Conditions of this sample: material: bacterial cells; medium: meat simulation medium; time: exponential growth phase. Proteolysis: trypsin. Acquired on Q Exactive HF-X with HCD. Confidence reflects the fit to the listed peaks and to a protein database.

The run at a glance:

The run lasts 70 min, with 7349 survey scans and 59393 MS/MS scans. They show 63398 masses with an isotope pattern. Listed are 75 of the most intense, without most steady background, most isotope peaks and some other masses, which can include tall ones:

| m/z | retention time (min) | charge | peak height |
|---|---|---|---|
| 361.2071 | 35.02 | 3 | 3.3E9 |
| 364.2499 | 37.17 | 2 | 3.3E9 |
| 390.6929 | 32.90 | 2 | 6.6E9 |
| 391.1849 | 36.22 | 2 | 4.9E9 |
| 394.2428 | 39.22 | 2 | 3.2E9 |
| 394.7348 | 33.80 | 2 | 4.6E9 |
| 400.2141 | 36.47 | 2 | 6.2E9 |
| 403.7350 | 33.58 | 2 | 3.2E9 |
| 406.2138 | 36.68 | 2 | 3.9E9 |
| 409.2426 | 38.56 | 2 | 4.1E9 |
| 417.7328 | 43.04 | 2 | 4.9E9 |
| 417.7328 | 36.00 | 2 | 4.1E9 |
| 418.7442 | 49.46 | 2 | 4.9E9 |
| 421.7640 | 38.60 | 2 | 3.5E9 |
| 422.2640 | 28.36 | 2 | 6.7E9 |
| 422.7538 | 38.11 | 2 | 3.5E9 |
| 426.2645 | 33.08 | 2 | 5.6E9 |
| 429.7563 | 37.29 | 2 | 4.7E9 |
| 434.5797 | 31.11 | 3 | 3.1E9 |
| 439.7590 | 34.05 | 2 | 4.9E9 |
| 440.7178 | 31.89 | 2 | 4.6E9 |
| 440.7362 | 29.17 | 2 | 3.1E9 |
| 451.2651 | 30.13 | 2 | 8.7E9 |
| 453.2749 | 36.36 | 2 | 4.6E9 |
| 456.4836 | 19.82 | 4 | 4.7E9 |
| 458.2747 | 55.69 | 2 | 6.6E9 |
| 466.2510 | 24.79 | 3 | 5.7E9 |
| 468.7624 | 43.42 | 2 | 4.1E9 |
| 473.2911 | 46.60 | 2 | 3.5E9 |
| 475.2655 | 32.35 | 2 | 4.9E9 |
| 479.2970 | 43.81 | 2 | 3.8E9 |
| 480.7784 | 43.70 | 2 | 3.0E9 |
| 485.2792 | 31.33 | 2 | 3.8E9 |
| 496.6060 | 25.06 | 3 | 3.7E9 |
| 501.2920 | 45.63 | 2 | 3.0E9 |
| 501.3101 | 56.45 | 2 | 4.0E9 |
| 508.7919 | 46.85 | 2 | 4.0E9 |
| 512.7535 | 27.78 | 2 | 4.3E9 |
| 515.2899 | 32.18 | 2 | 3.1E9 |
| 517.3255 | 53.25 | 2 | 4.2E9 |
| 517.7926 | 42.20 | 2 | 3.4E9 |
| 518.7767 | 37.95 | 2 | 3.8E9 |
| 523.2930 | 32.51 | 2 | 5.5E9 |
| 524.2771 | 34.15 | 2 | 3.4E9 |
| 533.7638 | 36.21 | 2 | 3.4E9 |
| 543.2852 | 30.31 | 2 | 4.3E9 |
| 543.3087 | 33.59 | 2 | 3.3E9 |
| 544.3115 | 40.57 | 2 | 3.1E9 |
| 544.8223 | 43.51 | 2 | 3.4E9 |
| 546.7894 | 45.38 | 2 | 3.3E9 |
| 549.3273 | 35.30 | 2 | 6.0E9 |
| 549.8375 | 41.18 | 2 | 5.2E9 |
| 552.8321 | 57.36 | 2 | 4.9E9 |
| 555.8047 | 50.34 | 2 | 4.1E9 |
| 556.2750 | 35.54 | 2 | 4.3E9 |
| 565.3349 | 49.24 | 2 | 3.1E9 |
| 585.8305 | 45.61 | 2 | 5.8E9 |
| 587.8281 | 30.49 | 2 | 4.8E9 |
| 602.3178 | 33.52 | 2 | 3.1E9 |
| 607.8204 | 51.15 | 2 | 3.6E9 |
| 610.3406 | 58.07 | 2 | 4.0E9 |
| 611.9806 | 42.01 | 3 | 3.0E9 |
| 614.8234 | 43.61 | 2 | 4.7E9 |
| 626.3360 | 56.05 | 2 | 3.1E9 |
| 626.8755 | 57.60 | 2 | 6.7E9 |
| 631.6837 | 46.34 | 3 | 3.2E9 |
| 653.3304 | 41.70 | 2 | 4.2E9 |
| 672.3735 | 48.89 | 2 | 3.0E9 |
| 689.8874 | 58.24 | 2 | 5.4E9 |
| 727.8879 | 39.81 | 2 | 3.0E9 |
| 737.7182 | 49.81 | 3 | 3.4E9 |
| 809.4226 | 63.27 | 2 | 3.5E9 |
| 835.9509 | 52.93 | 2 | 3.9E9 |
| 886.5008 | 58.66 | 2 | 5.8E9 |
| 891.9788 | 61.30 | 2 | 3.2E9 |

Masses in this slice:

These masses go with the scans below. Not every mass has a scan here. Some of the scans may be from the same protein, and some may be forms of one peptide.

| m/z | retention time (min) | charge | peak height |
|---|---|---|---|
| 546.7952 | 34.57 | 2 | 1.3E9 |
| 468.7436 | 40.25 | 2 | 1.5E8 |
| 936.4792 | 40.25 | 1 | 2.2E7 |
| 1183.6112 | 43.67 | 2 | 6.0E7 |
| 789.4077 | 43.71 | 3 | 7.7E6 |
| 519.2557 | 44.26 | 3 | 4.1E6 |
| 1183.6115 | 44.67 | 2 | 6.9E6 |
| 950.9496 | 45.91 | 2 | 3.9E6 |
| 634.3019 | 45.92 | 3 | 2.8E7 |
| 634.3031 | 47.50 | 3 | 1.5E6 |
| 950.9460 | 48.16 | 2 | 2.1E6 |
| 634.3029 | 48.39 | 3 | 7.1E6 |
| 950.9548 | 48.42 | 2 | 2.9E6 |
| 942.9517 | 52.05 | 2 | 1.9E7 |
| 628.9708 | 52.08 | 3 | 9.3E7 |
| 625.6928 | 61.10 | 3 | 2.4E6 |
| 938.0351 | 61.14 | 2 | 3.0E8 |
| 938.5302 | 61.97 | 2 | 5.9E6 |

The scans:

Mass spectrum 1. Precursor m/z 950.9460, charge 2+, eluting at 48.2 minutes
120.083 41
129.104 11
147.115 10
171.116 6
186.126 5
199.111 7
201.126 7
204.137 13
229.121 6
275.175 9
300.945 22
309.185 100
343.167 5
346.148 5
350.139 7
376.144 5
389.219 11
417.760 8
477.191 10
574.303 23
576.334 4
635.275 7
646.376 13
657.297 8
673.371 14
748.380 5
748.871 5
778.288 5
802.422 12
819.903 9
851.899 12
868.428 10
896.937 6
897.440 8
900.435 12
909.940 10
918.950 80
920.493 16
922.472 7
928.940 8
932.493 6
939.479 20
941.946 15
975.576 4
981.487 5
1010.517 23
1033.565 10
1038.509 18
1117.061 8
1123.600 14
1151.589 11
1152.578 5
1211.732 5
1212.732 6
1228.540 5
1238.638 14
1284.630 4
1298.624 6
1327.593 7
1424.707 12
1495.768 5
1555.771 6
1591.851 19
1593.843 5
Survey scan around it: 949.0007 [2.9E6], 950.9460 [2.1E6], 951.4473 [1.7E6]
Fragment annotation: 147.115 = y1, 204.137 = y2, 275.175 = y3, 389.219 = y4, 574.303 = y6, 673.371 = y7, 802.422 = y8, 939.479 = y9, 1010.517 = y10, 1123.600 = y11, 1238.638 = y12, 1424.707 = y13, 851.899 = y15^2+, 900.435 = y16^2+, 199.111 = b2, 346.148 = b3, 477.191 = b4, 1228.540 = b10, 1327.593 = b11, 129.104 = y1-H2O, 186.126 = y2-H2O, 819.903 = y15-CH4SO^2+, 868.428 = y16-CH4SO^2+, 171.116 = a2, 918.950 = parent-CH4SO^2+, 941.946 = parent-H2O^2+, 376.144 = int PM[Oxidation]M
Suggested sequence: TPM[Oxidation]MWDIAHEVGQNAGK [good, 95%]

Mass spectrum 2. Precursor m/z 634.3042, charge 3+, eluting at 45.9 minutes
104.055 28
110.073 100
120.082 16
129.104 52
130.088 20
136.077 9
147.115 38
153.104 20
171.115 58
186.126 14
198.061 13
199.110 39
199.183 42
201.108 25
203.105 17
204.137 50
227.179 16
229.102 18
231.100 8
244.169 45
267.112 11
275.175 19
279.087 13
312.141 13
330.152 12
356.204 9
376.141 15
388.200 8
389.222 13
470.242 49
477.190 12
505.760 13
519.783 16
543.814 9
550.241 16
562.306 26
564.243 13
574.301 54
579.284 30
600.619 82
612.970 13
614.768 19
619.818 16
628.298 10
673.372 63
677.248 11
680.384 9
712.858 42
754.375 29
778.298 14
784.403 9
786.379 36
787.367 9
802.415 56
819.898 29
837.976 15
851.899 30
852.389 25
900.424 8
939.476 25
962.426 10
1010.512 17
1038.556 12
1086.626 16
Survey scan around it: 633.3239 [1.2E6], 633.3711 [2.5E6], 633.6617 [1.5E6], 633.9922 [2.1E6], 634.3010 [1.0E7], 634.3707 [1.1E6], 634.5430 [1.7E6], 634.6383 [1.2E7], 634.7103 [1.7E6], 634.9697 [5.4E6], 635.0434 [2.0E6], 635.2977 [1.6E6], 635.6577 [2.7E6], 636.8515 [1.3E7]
Same neutral mass as scan 1, at another charge, but 2 min earlier. A modification may sit on another residue here, which would move the fragments between the two sites. Shared peaks include scan 1's y4, y6, y7, y8, y9, y10, y15^2+ and y16^2+.
Fragment annotation: 147.115 = y1, 204.137 = y2, 275.175 = y3, 389.222 = y4, 574.301 = y6, 673.372 = y7, 802.415 = y8, 939.476 = y9, 470.242 = y9^2+, 1010.512 = y10, 505.760 = y10^2+, 562.306 = y11^2+, 619.818 = y12^2+, 712.858 = y13^2+, 786.379 = y14^2+, 851.899 = y15^2+, 900.424 = y16^2+, 600.619 = y16^3+, 199.110 = b2, 330.152 = b3, 477.190 = b4, 778.298 = b6, 962.426 = b8, 550.241 = b9^2+, 614.768 = b10^2+, 129.104 = y1-H2O, 130.088 = y1-NH3, 186.126 = y2-H2O, 784.403 = y8-H2O, 754.375 = y14-CH4SO^2+, 819.898 = y15-CH4SO^2+, 312.141 = b3-H2O, 171.115 = a2, 612.970 = parent-CH4SO^3+, 628.298 = parent-H2O^3+, 201.108 = int PM-CO, 229.102 = int PM, 267.112 = int HE, 279.087 = int MM[Oxidation], 376.141 = int PMM[Oxidation], 677.248 = int PMM[Oxidation]WD, 104.055 = Imm-M, 110.073 = Imm-H
Suggested sequence: TPMM[Oxidation]WDIAHEVGQNAGK [firm, 99%]

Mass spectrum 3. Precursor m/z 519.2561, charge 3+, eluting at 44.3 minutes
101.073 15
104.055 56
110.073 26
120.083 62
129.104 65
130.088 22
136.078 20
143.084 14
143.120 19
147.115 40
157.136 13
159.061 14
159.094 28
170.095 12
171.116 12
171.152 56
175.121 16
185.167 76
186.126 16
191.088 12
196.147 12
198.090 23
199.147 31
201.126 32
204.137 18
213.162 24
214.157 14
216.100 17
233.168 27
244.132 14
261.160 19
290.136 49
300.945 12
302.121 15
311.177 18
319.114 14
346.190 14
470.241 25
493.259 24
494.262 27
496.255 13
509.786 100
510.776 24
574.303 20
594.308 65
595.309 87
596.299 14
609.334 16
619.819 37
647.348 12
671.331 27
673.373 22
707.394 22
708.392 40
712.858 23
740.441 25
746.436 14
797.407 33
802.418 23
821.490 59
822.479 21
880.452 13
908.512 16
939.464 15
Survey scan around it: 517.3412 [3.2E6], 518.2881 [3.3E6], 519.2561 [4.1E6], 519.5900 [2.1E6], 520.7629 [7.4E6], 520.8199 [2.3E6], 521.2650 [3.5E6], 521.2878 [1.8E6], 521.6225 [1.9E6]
Relative to scan 1, the neutral mass is about 345.13 Da lighter. Shared peaks include that scan's y1, y2, y6, y7 and y8.
Fragment annotation: 147.115 = y1, 204.137 = y2, 574.303 = y6, 673.373 = y7, 802.418 = y8, 470.241 = y9^2+, 619.819 = y12^2+, 712.858 = y13^2+, 129.104 = y1-H2O, 130.088 = y1-NH3, 186.126 = y2-H2O, 290.136 = a2, 101.073 = Imm-Q, 104.055 = Imm-M, 110.073 = Imm-H, 159.094 = Imm-W
Suggested sequence: MWDIAHEVGQNAGK [firm, 99%]

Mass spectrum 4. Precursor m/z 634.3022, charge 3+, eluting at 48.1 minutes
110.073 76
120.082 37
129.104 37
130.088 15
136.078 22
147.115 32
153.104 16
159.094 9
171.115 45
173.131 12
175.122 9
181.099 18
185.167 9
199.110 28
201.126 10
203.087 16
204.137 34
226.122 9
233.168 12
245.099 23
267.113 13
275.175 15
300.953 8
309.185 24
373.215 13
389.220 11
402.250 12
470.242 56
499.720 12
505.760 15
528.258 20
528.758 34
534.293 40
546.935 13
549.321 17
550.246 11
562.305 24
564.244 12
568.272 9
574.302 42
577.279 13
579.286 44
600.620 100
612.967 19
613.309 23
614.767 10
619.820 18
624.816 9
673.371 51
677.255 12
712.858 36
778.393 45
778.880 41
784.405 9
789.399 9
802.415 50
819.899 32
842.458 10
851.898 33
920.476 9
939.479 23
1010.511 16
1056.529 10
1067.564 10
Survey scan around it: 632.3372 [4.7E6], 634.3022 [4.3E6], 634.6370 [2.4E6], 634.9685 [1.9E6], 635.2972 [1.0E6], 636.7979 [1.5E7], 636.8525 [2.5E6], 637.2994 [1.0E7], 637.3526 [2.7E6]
Same precursor as scan 2, but 2 min later. A modification may sit on another residue here, which would move the fragments between the two sites. Shared peaks include scan 2's y9^2+, y10, y10^2+, y11^2+, y12^2+, y13^2+, y15^2+ and y16^3+.
Fragment annotation: 147.115 = y1, 204.137 = y2, 275.175 = y3, 389.220 = y4, 574.302 = y6, 673.371 = y7, 802.415 = y8, 939.479 = y9, 470.242 = y9^2+, 1010.511 = y10, 505.760 = y10^2+, 562.305 = y11^2+, 619.820 = y12^2+, 712.858 = y13^2+, 851.898 = y15^2+, 568.272 = y15^3+, 600.620 = y16^3+, 199.110 = b2, 550.246 = b9^2+, 614.767 = b10^2+, 129.104 = y1-H2O, 130.088 = y1-NH3, 784.405 = y8-H2O, 819.899 = y15-CH4SO^2+, 181.099 = b2-H2O, 171.115 = a2, 612.967 = parent-CH4SO^3+, 245.099 = int PM[Oxidation], 267.113 = int HE, 677.255 = int PM[Oxidation]MWD, 110.073 = Imm-H, 159.094 = Imm-W
Suggested sequence: TPM[Oxidation]MWDIAHEVGQNAGK [fair, 70%]; TPMM[Oxidation]WDIAHEVGQNAGK [speculative, 25%]

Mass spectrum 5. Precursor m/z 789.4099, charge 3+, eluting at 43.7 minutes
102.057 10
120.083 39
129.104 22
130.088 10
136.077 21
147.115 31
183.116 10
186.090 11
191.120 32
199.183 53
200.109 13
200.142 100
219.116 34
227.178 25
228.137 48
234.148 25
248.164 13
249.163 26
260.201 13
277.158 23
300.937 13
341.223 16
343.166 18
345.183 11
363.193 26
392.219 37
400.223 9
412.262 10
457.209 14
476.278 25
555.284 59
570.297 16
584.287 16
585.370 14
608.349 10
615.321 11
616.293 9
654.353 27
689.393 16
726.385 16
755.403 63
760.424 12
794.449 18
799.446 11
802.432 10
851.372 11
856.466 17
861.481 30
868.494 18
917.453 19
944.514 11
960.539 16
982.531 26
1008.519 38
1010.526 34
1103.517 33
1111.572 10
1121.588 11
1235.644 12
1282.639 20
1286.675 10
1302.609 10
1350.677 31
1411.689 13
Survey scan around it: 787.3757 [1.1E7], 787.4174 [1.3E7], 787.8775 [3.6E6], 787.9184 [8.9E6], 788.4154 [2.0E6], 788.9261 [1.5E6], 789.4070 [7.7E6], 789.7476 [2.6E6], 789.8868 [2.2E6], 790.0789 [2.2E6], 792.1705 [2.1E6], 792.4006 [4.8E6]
Fragment annotation: 147.115 = y1, 248.164 = y2, 392.219 = y4, 555.284 = y5, 654.353 = y6, 755.403 = y7, 868.494 = y8, 982.531 = y9, 1111.572 = y10, 1282.639 = y12, 1411.689 = y13, 227.178 = b2, 341.223 = b3, 412.262 = b4, 799.446 = b8, 856.466 = b9, 129.104 = y1-H2O, 130.088 = y1-NH3, 199.183 = a2, 228.137 = int AGV, 343.166 = int GVEG, 400.223 = int INAT, 102.057 = Imm-E, 136.077 = Imm-Y
Suggested sequence: IINATSQAGVEGNENLTVYGSTK [firm, 99%]

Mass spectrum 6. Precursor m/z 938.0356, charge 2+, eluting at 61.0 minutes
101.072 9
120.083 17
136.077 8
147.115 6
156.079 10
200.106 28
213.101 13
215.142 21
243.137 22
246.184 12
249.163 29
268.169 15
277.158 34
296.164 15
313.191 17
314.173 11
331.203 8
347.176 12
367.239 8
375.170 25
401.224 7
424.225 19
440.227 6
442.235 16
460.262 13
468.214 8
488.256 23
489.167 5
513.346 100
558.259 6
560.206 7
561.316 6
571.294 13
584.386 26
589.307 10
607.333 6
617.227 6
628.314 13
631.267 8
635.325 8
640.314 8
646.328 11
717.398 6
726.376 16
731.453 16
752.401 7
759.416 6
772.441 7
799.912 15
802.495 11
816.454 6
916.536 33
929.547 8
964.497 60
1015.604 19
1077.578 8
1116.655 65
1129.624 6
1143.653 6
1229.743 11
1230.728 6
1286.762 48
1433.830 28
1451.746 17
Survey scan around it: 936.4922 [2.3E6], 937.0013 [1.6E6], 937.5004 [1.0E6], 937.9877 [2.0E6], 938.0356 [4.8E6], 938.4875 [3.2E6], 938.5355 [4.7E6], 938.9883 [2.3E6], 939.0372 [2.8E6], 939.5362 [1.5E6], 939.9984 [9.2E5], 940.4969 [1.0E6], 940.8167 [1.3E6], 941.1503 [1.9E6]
Fragment annotation: 147.115 = y1, 246.184 = y2, 513.346 = y5, 584.386 = y6, 731.453 = y7, 802.495 = y8, 916.536 = y9, 1015.604 = y10, 1116.655 = y11, 1229.743 = y12, 1286.762 = y13, 1433.830 = y14, 243.137 = b2, 314.173 = b3, 442.235 = b4, 589.307 = b5, 646.328 = b6, 759.416 = b7, 772.441 = y15-H2O^2+, 296.164 = b3-H2O, 424.225 = b4-H2O, 571.294 = b5-H2O, 628.314 = b6-H2O, 215.142 = a2, 200.106 = int AQ, 268.169 = int PGI, 313.191 = int LAQ, 347.176 = int AQF, 367.239 = int PGIV, 460.262 = int LAQF, 101.072 = Imm-Q, 120.083 = Imm-F
Suggested sequence: ELAQFGITVNAFAPGIVK [firm, 99%]

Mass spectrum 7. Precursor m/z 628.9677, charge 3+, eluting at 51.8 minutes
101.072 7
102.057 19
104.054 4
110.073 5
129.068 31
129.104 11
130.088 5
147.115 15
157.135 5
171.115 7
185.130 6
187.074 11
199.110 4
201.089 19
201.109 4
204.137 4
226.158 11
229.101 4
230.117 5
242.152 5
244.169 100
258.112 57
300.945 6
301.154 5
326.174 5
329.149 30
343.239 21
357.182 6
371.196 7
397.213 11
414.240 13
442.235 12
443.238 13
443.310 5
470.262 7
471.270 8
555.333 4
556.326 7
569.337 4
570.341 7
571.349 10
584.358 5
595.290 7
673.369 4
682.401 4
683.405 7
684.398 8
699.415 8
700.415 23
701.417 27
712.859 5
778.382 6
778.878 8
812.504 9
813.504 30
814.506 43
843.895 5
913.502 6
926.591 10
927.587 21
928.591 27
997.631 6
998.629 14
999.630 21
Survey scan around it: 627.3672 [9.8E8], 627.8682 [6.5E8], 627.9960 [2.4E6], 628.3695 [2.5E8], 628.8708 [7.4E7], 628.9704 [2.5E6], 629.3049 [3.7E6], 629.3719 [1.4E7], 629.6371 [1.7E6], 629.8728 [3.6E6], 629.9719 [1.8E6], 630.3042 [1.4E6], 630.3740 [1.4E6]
Relative to scan 1, this peptide measures about 16.00 Da lighter. Shared peaks include scan 1's b2, y1, y2 and y7. Moved by the same mass, divided by the ion's charge: that scan's y15^2+ to 843.895.
Fragment annotation: 147.115 = y1, 204.137 = y2, 673.369 = y7, 712.859 = y13^2+, 778.382 = y14^2+, 843.895 = y15^2+, 595.290 = y16^3+, 199.110 = b2, 129.104 = y1-H2O, 130.088 = y1-NH3, 171.115 = a2, 101.072 = Imm-Q, 102.057 = Imm-E, 104.054 = Imm-M, 110.073 = Imm-H, 778.878 = y14^2+ isotope
Suggested sequence: TPMMWDIAHEVGQNAGK [good, 90%]

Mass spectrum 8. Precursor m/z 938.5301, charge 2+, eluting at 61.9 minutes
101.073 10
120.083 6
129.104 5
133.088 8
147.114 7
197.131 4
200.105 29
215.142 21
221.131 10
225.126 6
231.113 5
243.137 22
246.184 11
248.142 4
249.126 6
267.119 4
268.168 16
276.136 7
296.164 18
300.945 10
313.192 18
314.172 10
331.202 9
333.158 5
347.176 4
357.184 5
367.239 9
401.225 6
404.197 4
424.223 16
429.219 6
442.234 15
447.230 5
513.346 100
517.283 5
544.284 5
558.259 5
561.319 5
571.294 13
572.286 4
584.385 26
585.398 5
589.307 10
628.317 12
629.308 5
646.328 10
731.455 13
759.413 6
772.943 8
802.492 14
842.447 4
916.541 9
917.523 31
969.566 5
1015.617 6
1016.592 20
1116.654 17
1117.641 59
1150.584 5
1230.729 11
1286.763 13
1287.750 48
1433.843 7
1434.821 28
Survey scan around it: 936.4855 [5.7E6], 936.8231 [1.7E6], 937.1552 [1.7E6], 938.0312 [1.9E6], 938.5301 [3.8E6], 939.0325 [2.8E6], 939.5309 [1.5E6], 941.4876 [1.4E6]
Against scan 6, the neutral mass is about 0.99 Da heavier. Recurring here: that scan's b6, b7, y1, y2, y5, y6, y7 and y8. Shifted by that mass: scan 6's y9 to 917.523, y10 to 1016.592, y11 to 1117.641, y12 to 1230.729, y13 to 1287.750.
Fragment annotation: 147.114 = y1, 246.184 = y2, 513.346 = y5, 584.385 = y6, 731.455 = y7, 802.492 = y8, 917.523 = y9, 1016.592 = y10, 1117.641 = y11, 1230.729 = y12, 1287.750 = y13, 1434.821 = y14, 243.137 = b2, 314.172 = b3, 442.234 = b4, 589.307 = b5, 646.328 = b6, 759.413 = b7, 129.104 = y1-H2O, 772.943 = y15-H2O^2+, 225.126 = b2-H2O, 296.164 = b3-H2O, 424.223 = b4-H2O, 571.294 = b5-H2O, 628.317 = b6-H2O, 842.447 = b8-H2O, 215.142 = a2, 200.105 = int AQ, 248.142 = int QF-CO, 268.168 = int PGI, 276.136 = int QF, 313.192 = int LAQ, 333.158 = int QFG, 347.176 = int AQF, 367.239 = int PGIV, 404.197 = int AQFG, 101.073 = Imm-Q, 120.083 = Imm-F
Suggested sequence: ELAQFGITVN[Deamidated]AFAPGIVK [firm, 99%]

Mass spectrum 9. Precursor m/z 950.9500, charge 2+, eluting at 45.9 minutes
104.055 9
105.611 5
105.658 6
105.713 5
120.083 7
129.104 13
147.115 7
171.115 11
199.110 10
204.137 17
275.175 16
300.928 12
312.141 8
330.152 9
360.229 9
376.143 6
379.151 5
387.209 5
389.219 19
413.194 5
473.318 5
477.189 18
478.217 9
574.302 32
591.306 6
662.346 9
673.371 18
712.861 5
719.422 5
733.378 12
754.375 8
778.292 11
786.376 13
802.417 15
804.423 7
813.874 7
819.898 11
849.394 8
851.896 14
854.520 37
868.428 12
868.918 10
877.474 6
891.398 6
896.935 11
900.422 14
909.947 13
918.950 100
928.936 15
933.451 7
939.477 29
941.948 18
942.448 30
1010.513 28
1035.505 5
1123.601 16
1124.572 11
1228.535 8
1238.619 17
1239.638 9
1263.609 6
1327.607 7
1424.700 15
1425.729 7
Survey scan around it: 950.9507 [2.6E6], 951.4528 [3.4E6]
Same neutral mass as scan 2, at another charge and at about the same time. Recurring here: that scan's y7, y8, y9, y10, y13^2+, y14^2+, y15^2+ and y16^2+.
Fragment annotation: 147.115 = y1, 204.137 = y2, 275.175 = y3, 389.219 = y4, 574.302 = y6, 673.371 = y7, 802.417 = y8, 939.477 = y9, 1010.513 = y10, 1123.601 = y11, 1238.619 = y12, 1424.700 = y13, 712.861 = y13^2+, 786.376 = y14^2+, 851.896 = y15^2+, 900.422 = y16^2+, 199.110 = b2, 330.152 = b3, 477.189 = b4, 778.292 = b6, 1228.535 = b10, 1327.607 = b11, 813.874 = b14^2+, 129.104 = y1-H2O, 754.375 = y14-CH4SO^2+, 819.898 = y15-CH4SO^2+, 868.428 = y16-CH4SO^2+, 312.141 = b3-H2O, 413.194 = b4-CH4SO, 171.115 = a2, 918.950 = parent-CH4SO^2+, 941.948 = parent-H2O^2+, 376.143 = int PMM[Oxidation], 104.055 = Imm-M, 942.448 = parent-H2O^2+ isotope
Suggested sequence: TPMM[Oxidation]WDIAHEVGQNAGK [firm, 99%]

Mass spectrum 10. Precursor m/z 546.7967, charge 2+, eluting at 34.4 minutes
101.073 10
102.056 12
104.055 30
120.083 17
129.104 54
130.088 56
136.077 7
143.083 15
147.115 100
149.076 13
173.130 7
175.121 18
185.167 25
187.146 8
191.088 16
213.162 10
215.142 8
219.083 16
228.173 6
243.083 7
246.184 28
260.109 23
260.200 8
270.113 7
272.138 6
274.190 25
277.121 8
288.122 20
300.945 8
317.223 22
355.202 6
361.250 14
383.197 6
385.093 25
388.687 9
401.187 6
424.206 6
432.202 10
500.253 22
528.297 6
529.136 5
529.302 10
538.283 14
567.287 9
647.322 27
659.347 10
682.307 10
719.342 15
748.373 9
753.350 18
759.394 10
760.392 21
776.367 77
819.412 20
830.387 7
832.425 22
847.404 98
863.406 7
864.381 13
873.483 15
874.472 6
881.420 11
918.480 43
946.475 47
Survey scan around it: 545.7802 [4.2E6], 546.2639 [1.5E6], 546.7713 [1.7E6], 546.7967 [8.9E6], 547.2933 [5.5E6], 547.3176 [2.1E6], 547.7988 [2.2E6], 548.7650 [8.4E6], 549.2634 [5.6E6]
Fragment annotation: 147.115 = y1, 246.184 = y2, 317.223 = y3, 272.138 = b2, 401.187 = b3, 500.253 = b4, 647.322 = b5, 776.367 = b6, 388.687 = b6^2+, 847.404 = b7, 424.206 = b7^2+, 946.475 = b8, 129.104 = y1-H2O, 130.088 = y1-NH3, 228.173 = y2-H2O, 748.373 = a6, 819.412 = a7, 918.480 = a8, 538.283 = parent-NH3^2+, 277.121 = int FE, 102.056 = Imm-E, 120.083 = Imm-F
Suggested sequence: RDEVFEAVK [firm, 99%]

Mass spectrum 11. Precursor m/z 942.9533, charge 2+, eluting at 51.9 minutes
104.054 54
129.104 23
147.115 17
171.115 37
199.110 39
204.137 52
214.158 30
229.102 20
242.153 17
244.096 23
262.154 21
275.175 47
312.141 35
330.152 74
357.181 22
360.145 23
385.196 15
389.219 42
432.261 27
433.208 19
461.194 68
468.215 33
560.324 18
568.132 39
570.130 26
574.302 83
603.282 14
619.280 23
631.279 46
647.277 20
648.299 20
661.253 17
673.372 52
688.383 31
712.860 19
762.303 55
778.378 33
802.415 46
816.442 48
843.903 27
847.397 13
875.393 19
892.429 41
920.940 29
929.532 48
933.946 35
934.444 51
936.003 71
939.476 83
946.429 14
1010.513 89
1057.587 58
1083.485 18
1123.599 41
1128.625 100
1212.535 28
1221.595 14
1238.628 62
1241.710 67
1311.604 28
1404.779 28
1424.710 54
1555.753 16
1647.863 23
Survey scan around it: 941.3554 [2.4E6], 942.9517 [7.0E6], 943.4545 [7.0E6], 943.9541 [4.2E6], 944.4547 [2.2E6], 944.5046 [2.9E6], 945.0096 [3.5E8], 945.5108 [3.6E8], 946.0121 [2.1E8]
The same neutral mass as scan 7, in a different charge state and at about the same time. The peaks in common include scan 7's b2, y1, y2, y7, y13^2+, y14^2+ and y15^2+.
Fragment annotation: 147.115 = y1, 204.137 = y2, 275.175 = y3, 389.219 = y4, 574.302 = y6, 673.372 = y7, 802.415 = y8, 939.476 = y9, 1010.513 = y10, 1123.599 = y11, 1238.628 = y12, 1424.710 = y13, 712.860 = y13^2+, 1555.753 = y14, 778.378 = y14^2+, 843.903 = y15^2+, 892.429 = y16^2+, 199.110 = b2, 330.152 = b3, 461.194 = b4, 647.277 = b5, 762.303 = b6, 875.393 = b7, 946.429 = b8, 1083.485 = b9, 1212.535 = b10, 1311.604 = b11, 129.104 = y1-H2O, 1221.595 = y12-NH3, 312.141 = b3-H2O, 171.115 = a2, 619.280 = a5, 847.397 = a7, 933.946 = parent-H2O^2+, 934.444 = parent-NH3^2+, 229.102 = int PM, 360.145 = int PMM, 661.253 = int PMMWD, 104.054 = Imm-M
Suggested sequence: TPMMWDIAHEVGQNAGK [firm, 99%]

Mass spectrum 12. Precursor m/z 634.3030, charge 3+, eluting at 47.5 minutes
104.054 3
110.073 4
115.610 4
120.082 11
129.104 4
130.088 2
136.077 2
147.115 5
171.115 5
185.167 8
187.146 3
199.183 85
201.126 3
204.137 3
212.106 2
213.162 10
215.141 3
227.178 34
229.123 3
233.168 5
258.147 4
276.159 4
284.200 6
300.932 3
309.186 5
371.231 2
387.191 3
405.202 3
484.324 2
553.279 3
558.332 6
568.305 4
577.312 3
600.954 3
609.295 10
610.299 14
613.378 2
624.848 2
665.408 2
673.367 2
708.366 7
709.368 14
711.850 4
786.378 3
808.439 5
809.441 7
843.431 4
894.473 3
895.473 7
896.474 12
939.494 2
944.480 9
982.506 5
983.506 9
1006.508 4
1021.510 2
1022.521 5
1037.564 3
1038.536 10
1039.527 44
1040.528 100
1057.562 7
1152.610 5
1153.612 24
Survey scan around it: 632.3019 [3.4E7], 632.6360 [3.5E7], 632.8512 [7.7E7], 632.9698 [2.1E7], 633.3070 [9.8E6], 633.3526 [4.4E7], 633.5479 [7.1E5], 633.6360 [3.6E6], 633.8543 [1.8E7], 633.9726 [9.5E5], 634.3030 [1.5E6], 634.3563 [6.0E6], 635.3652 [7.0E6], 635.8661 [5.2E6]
Same neutral mass as scan 9, at another charge, but 2 min later. The peaks in common include that scan's y1, y2, y7 and y14^2+.
Fragment annotation: 147.115 = y1, 204.137 = y2, 673.367 = y7, 786.378 = y14^2+, 130.088 = y1-NH3, 258.147 = y3-NH3, 171.115 = a2, 104.054 = Imm-M, 110.073 = Imm-H
Suggested sequence: TPMM[Oxidation]WDIAHEVGQNAGK [fair, 70%]; TPM[Oxidation]MWDIAHEVGQNAGK [speculative, 20%]

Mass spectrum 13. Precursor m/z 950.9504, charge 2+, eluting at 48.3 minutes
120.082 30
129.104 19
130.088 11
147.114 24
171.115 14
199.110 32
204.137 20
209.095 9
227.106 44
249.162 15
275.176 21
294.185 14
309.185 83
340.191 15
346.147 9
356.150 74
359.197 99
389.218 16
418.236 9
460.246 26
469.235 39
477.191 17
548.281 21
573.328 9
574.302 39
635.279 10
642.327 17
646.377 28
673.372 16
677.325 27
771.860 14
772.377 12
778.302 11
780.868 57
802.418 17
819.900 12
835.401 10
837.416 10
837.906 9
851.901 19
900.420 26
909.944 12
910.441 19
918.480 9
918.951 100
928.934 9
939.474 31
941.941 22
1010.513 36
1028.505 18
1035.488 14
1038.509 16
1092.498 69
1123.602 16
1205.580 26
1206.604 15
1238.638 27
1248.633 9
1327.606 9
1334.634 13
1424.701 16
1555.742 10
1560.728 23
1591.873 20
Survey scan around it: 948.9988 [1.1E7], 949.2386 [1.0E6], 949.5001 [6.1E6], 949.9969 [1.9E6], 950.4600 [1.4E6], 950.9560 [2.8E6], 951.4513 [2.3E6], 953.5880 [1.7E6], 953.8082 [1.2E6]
Same precursor as scan 9, but 2 min later. A modification may sit on another residue here, which would move the fragments between the two sites. The peaks in common include scan 9's y8, y9, y10, y11, y12, y13, y15^2+ and y16^2+.
Fragment annotation: 147.114 = y1, 204.137 = y2, 275.176 = y3, 389.218 = y4, 574.302 = y6, 673.372 = y7, 802.418 = y8, 939.474 = y9, 1010.513 = y10, 1123.602 = y11, 1238.638 = y12, 1424.701 = y13, 1555.742 = y14, 851.901 = y15^2+, 900.420 = y16^2+, 199.110 = b2, 346.147 = b3, 477.191 = b4, 778.302 = b6, 1327.606 = b11, 129.104 = y1-H2O, 130.088 = y1-NH3, 819.900 = y15-CH4SO^2+, 1035.488 = b9-CH4SO, 171.115 = a2, 918.951 = parent-CH4SO^2+, 941.941 = parent-H2O^2+
Suggested sequence: TPM[Oxidation]MWDIAHEVGQNAGK [firm, 98%]

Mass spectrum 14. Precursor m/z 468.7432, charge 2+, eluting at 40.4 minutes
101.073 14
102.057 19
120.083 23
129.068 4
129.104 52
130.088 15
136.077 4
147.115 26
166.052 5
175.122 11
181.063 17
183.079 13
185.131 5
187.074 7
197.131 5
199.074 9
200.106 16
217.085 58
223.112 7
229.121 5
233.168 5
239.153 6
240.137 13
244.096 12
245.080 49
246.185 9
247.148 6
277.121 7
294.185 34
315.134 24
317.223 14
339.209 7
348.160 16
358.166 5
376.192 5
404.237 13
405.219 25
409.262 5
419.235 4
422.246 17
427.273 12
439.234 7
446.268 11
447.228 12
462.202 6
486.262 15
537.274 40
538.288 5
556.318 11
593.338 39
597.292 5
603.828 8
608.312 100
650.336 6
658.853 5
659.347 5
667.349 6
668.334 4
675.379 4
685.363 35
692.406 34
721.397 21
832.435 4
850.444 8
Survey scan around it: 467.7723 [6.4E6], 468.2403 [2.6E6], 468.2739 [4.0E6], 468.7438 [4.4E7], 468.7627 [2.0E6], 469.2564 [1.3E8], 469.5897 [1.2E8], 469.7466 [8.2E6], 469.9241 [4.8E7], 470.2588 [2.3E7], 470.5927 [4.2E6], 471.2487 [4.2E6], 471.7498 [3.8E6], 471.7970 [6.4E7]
Compared with scan 10, this peptide measures about 156.11 Da lighter. Shared peaks include that scan's y1, y2 and y3. Moved by the same mass: scan 10's b3 to 245.080 (b2 here).
Fragment annotation: 147.115 = y1, 246.185 = y2, 317.223 = y3, 446.268 = y4, 593.338 = y5, 692.406 = y6, 245.080 = b2, 129.104 = y1-H2O, 130.088 = y1-NH3, 675.379 = y6-NH3, 217.085 = a2, 348.160 = int FEA, 376.192 = int EVF, 447.228 = int VFEA, 102.057 = Imm-E, 120.083 = Imm-F
Suggested sequence: DEVFEAVK [firm, 99%]
Probably co-isolated: AQKVEEIADQFK (3+, m/z 469.26): 200.106 = b2, 294.185 = y2, 422.246 = y3, 427.273 = b4, 537.274 = y4, 556.318 = b5, 608.312 = y5, 685.363 = b6, 721.397 = y6, 850.444 = y7

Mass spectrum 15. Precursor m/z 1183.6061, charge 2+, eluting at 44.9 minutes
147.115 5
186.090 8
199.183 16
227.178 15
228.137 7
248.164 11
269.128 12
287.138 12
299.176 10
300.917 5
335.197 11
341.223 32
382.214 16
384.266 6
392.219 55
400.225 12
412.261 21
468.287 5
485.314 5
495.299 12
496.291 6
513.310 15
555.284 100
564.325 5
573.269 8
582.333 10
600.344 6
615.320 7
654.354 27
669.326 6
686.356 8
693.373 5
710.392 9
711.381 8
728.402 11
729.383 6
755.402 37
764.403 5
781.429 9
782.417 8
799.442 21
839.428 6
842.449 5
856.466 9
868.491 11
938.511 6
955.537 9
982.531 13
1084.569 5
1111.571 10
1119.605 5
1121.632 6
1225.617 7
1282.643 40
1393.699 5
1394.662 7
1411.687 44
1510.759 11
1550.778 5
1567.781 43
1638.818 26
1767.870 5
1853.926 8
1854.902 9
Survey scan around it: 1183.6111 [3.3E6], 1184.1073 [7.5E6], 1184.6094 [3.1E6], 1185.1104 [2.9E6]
The same neutral mass as scan 5, in a different charge state. Shared peaks include scan 5's y5, y6, y7, y8, y9, y10, y12 and y13.
Fragment annotation: 147.115 = y1, 248.164 = y2, 335.197 = y3, 392.219 = y4, 555.284 = y5, 654.354 = y6, 755.402 = y7, 868.491 = y8, 982.531 = y9, 1111.571 = y10, 1225.617 = y11, 1282.643 = y12, 1411.687 = y13, 1510.759 = y14, 1567.781 = y15, 1638.818 = y16, 1853.926 = y18, 227.178 = b2, 341.223 = b3, 412.261 = b4, 513.310 = b5, 600.344 = b6, 728.402 = b7, 799.442 = b8, 856.466 = b9, 955.537 = b10, 1084.569 = b11, 1394.662 = y13-NH3, 495.299 = b5-H2O, 582.333 = b6-H2O, 710.392 = b7-H2O, 711.381 = b7-NH3, 781.429 = b8-H2O, 782.417 = b8-NH3, 938.511 = b10-NH3, 199.183 = a2, 384.266 = a4, 485.314 = a5, 186.090 = int NA, 228.137 = int IN, 269.128 = int NAT-H2O, 287.138 = int NAT, 299.176 = int INA, 400.225 = int INAT
Suggested sequence: IINATSQAGVEGNENLTVYGSTK [firm, 99%]

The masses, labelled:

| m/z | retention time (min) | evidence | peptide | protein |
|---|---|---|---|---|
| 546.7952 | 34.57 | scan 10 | RDEVFEAVK | diacetyl reductase [(S)-acetoin forming] (A0A9Q3SXF0) |
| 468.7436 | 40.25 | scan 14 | DEVFEAVK | diacetyl reductase [(S)-acetoin forming] (A0A9Q3SXF0) |
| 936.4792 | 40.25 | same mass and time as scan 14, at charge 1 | DEVFEAVK | diacetyl reductase [(S)-acetoin forming] (A0A9Q3SXF0) |
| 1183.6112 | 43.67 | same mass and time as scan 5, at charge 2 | IINATSQAGVEGNENLTVYGSTK | diacetyl reductase [(S)-acetoin forming] (A0A9Q3SXF0) |
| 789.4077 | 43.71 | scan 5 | IINATSQAGVEGNENLTVYGSTK | diacetyl reductase [(S)-acetoin forming] (A0A9Q3SXF0) |
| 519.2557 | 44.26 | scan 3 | MWDIAHEVGQNAGK | diacetyl reductase [(S)-acetoin forming] (A0A9Q3SXF0) |
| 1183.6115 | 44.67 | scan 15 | IINATSQAGVEGNENLTVYGSTK | diacetyl reductase [(S)-acetoin forming] (A0A9Q3SXF0) |
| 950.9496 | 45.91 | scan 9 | TPMM[Oxidation]WDIAHEVGQNAGK | diacetyl reductase [(S)-acetoin forming] (A0A9Q3SXF0) |
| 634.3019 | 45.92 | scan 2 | TPMM[Oxidation]WDIAHEVGQNAGK | diacetyl reductase [(S)-acetoin forming] (A0A9Q3SXF0) |
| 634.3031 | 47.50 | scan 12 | TPMM[Oxidation]WDIAHEVGQNAGK (site uncertain) | diacetyl reductase [(S)-acetoin forming] (A0A9Q3SXF0) |
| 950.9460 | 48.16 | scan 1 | TPM[Oxidation]MWDIAHEVGQNAGK | diacetyl reductase [(S)-acetoin forming] (A0A9Q3SXF0) |
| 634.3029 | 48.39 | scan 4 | TPM[Oxidation]MWDIAHEVGQNAGK (site uncertain) | diacetyl reductase [(S)-acetoin forming] (A0A9Q3SXF0) |
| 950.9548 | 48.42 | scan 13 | TPM[Oxidation]MWDIAHEVGQNAGK | diacetyl reductase [(S)-acetoin forming] (A0A9Q3SXF0) |
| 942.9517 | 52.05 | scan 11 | TPMMWDIAHEVGQNAGK | diacetyl reductase [(S)-acetoin forming] (A0A9Q3SXF0) |
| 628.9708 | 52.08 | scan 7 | TPMMWDIAHEVGQNAGK | diacetyl reductase [(S)-acetoin forming] (A0A9Q3SXF0) |
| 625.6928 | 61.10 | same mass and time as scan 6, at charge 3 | ELAQFGITVNAFAPGIVK | diacetyl reductase [(S)-acetoin forming] (A0A9Q3SXF0) |
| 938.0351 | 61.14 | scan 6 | ELAQFGITVNAFAPGIVK | diacetyl reductase [(S)-acetoin forming] (A0A9Q3SXF0) |
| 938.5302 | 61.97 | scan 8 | ELAQFGITVN[Deamidated]AFAPGIVK | diacetyl reductase [(S)-acetoin forming] (A0A9Q3SXF0) |

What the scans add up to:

- Scans 1, 2, 3, 4, 5, 6, 7, 8, 9, 10, 11, 12, 13, 14 and 15: 6 peptides of diacetyl reductase [(S)-acetoin forming] (C122C_1679, A0A9Q3SXF0). These scans cover residues 63-71, 134-156 and 169-203 of its 256 residues.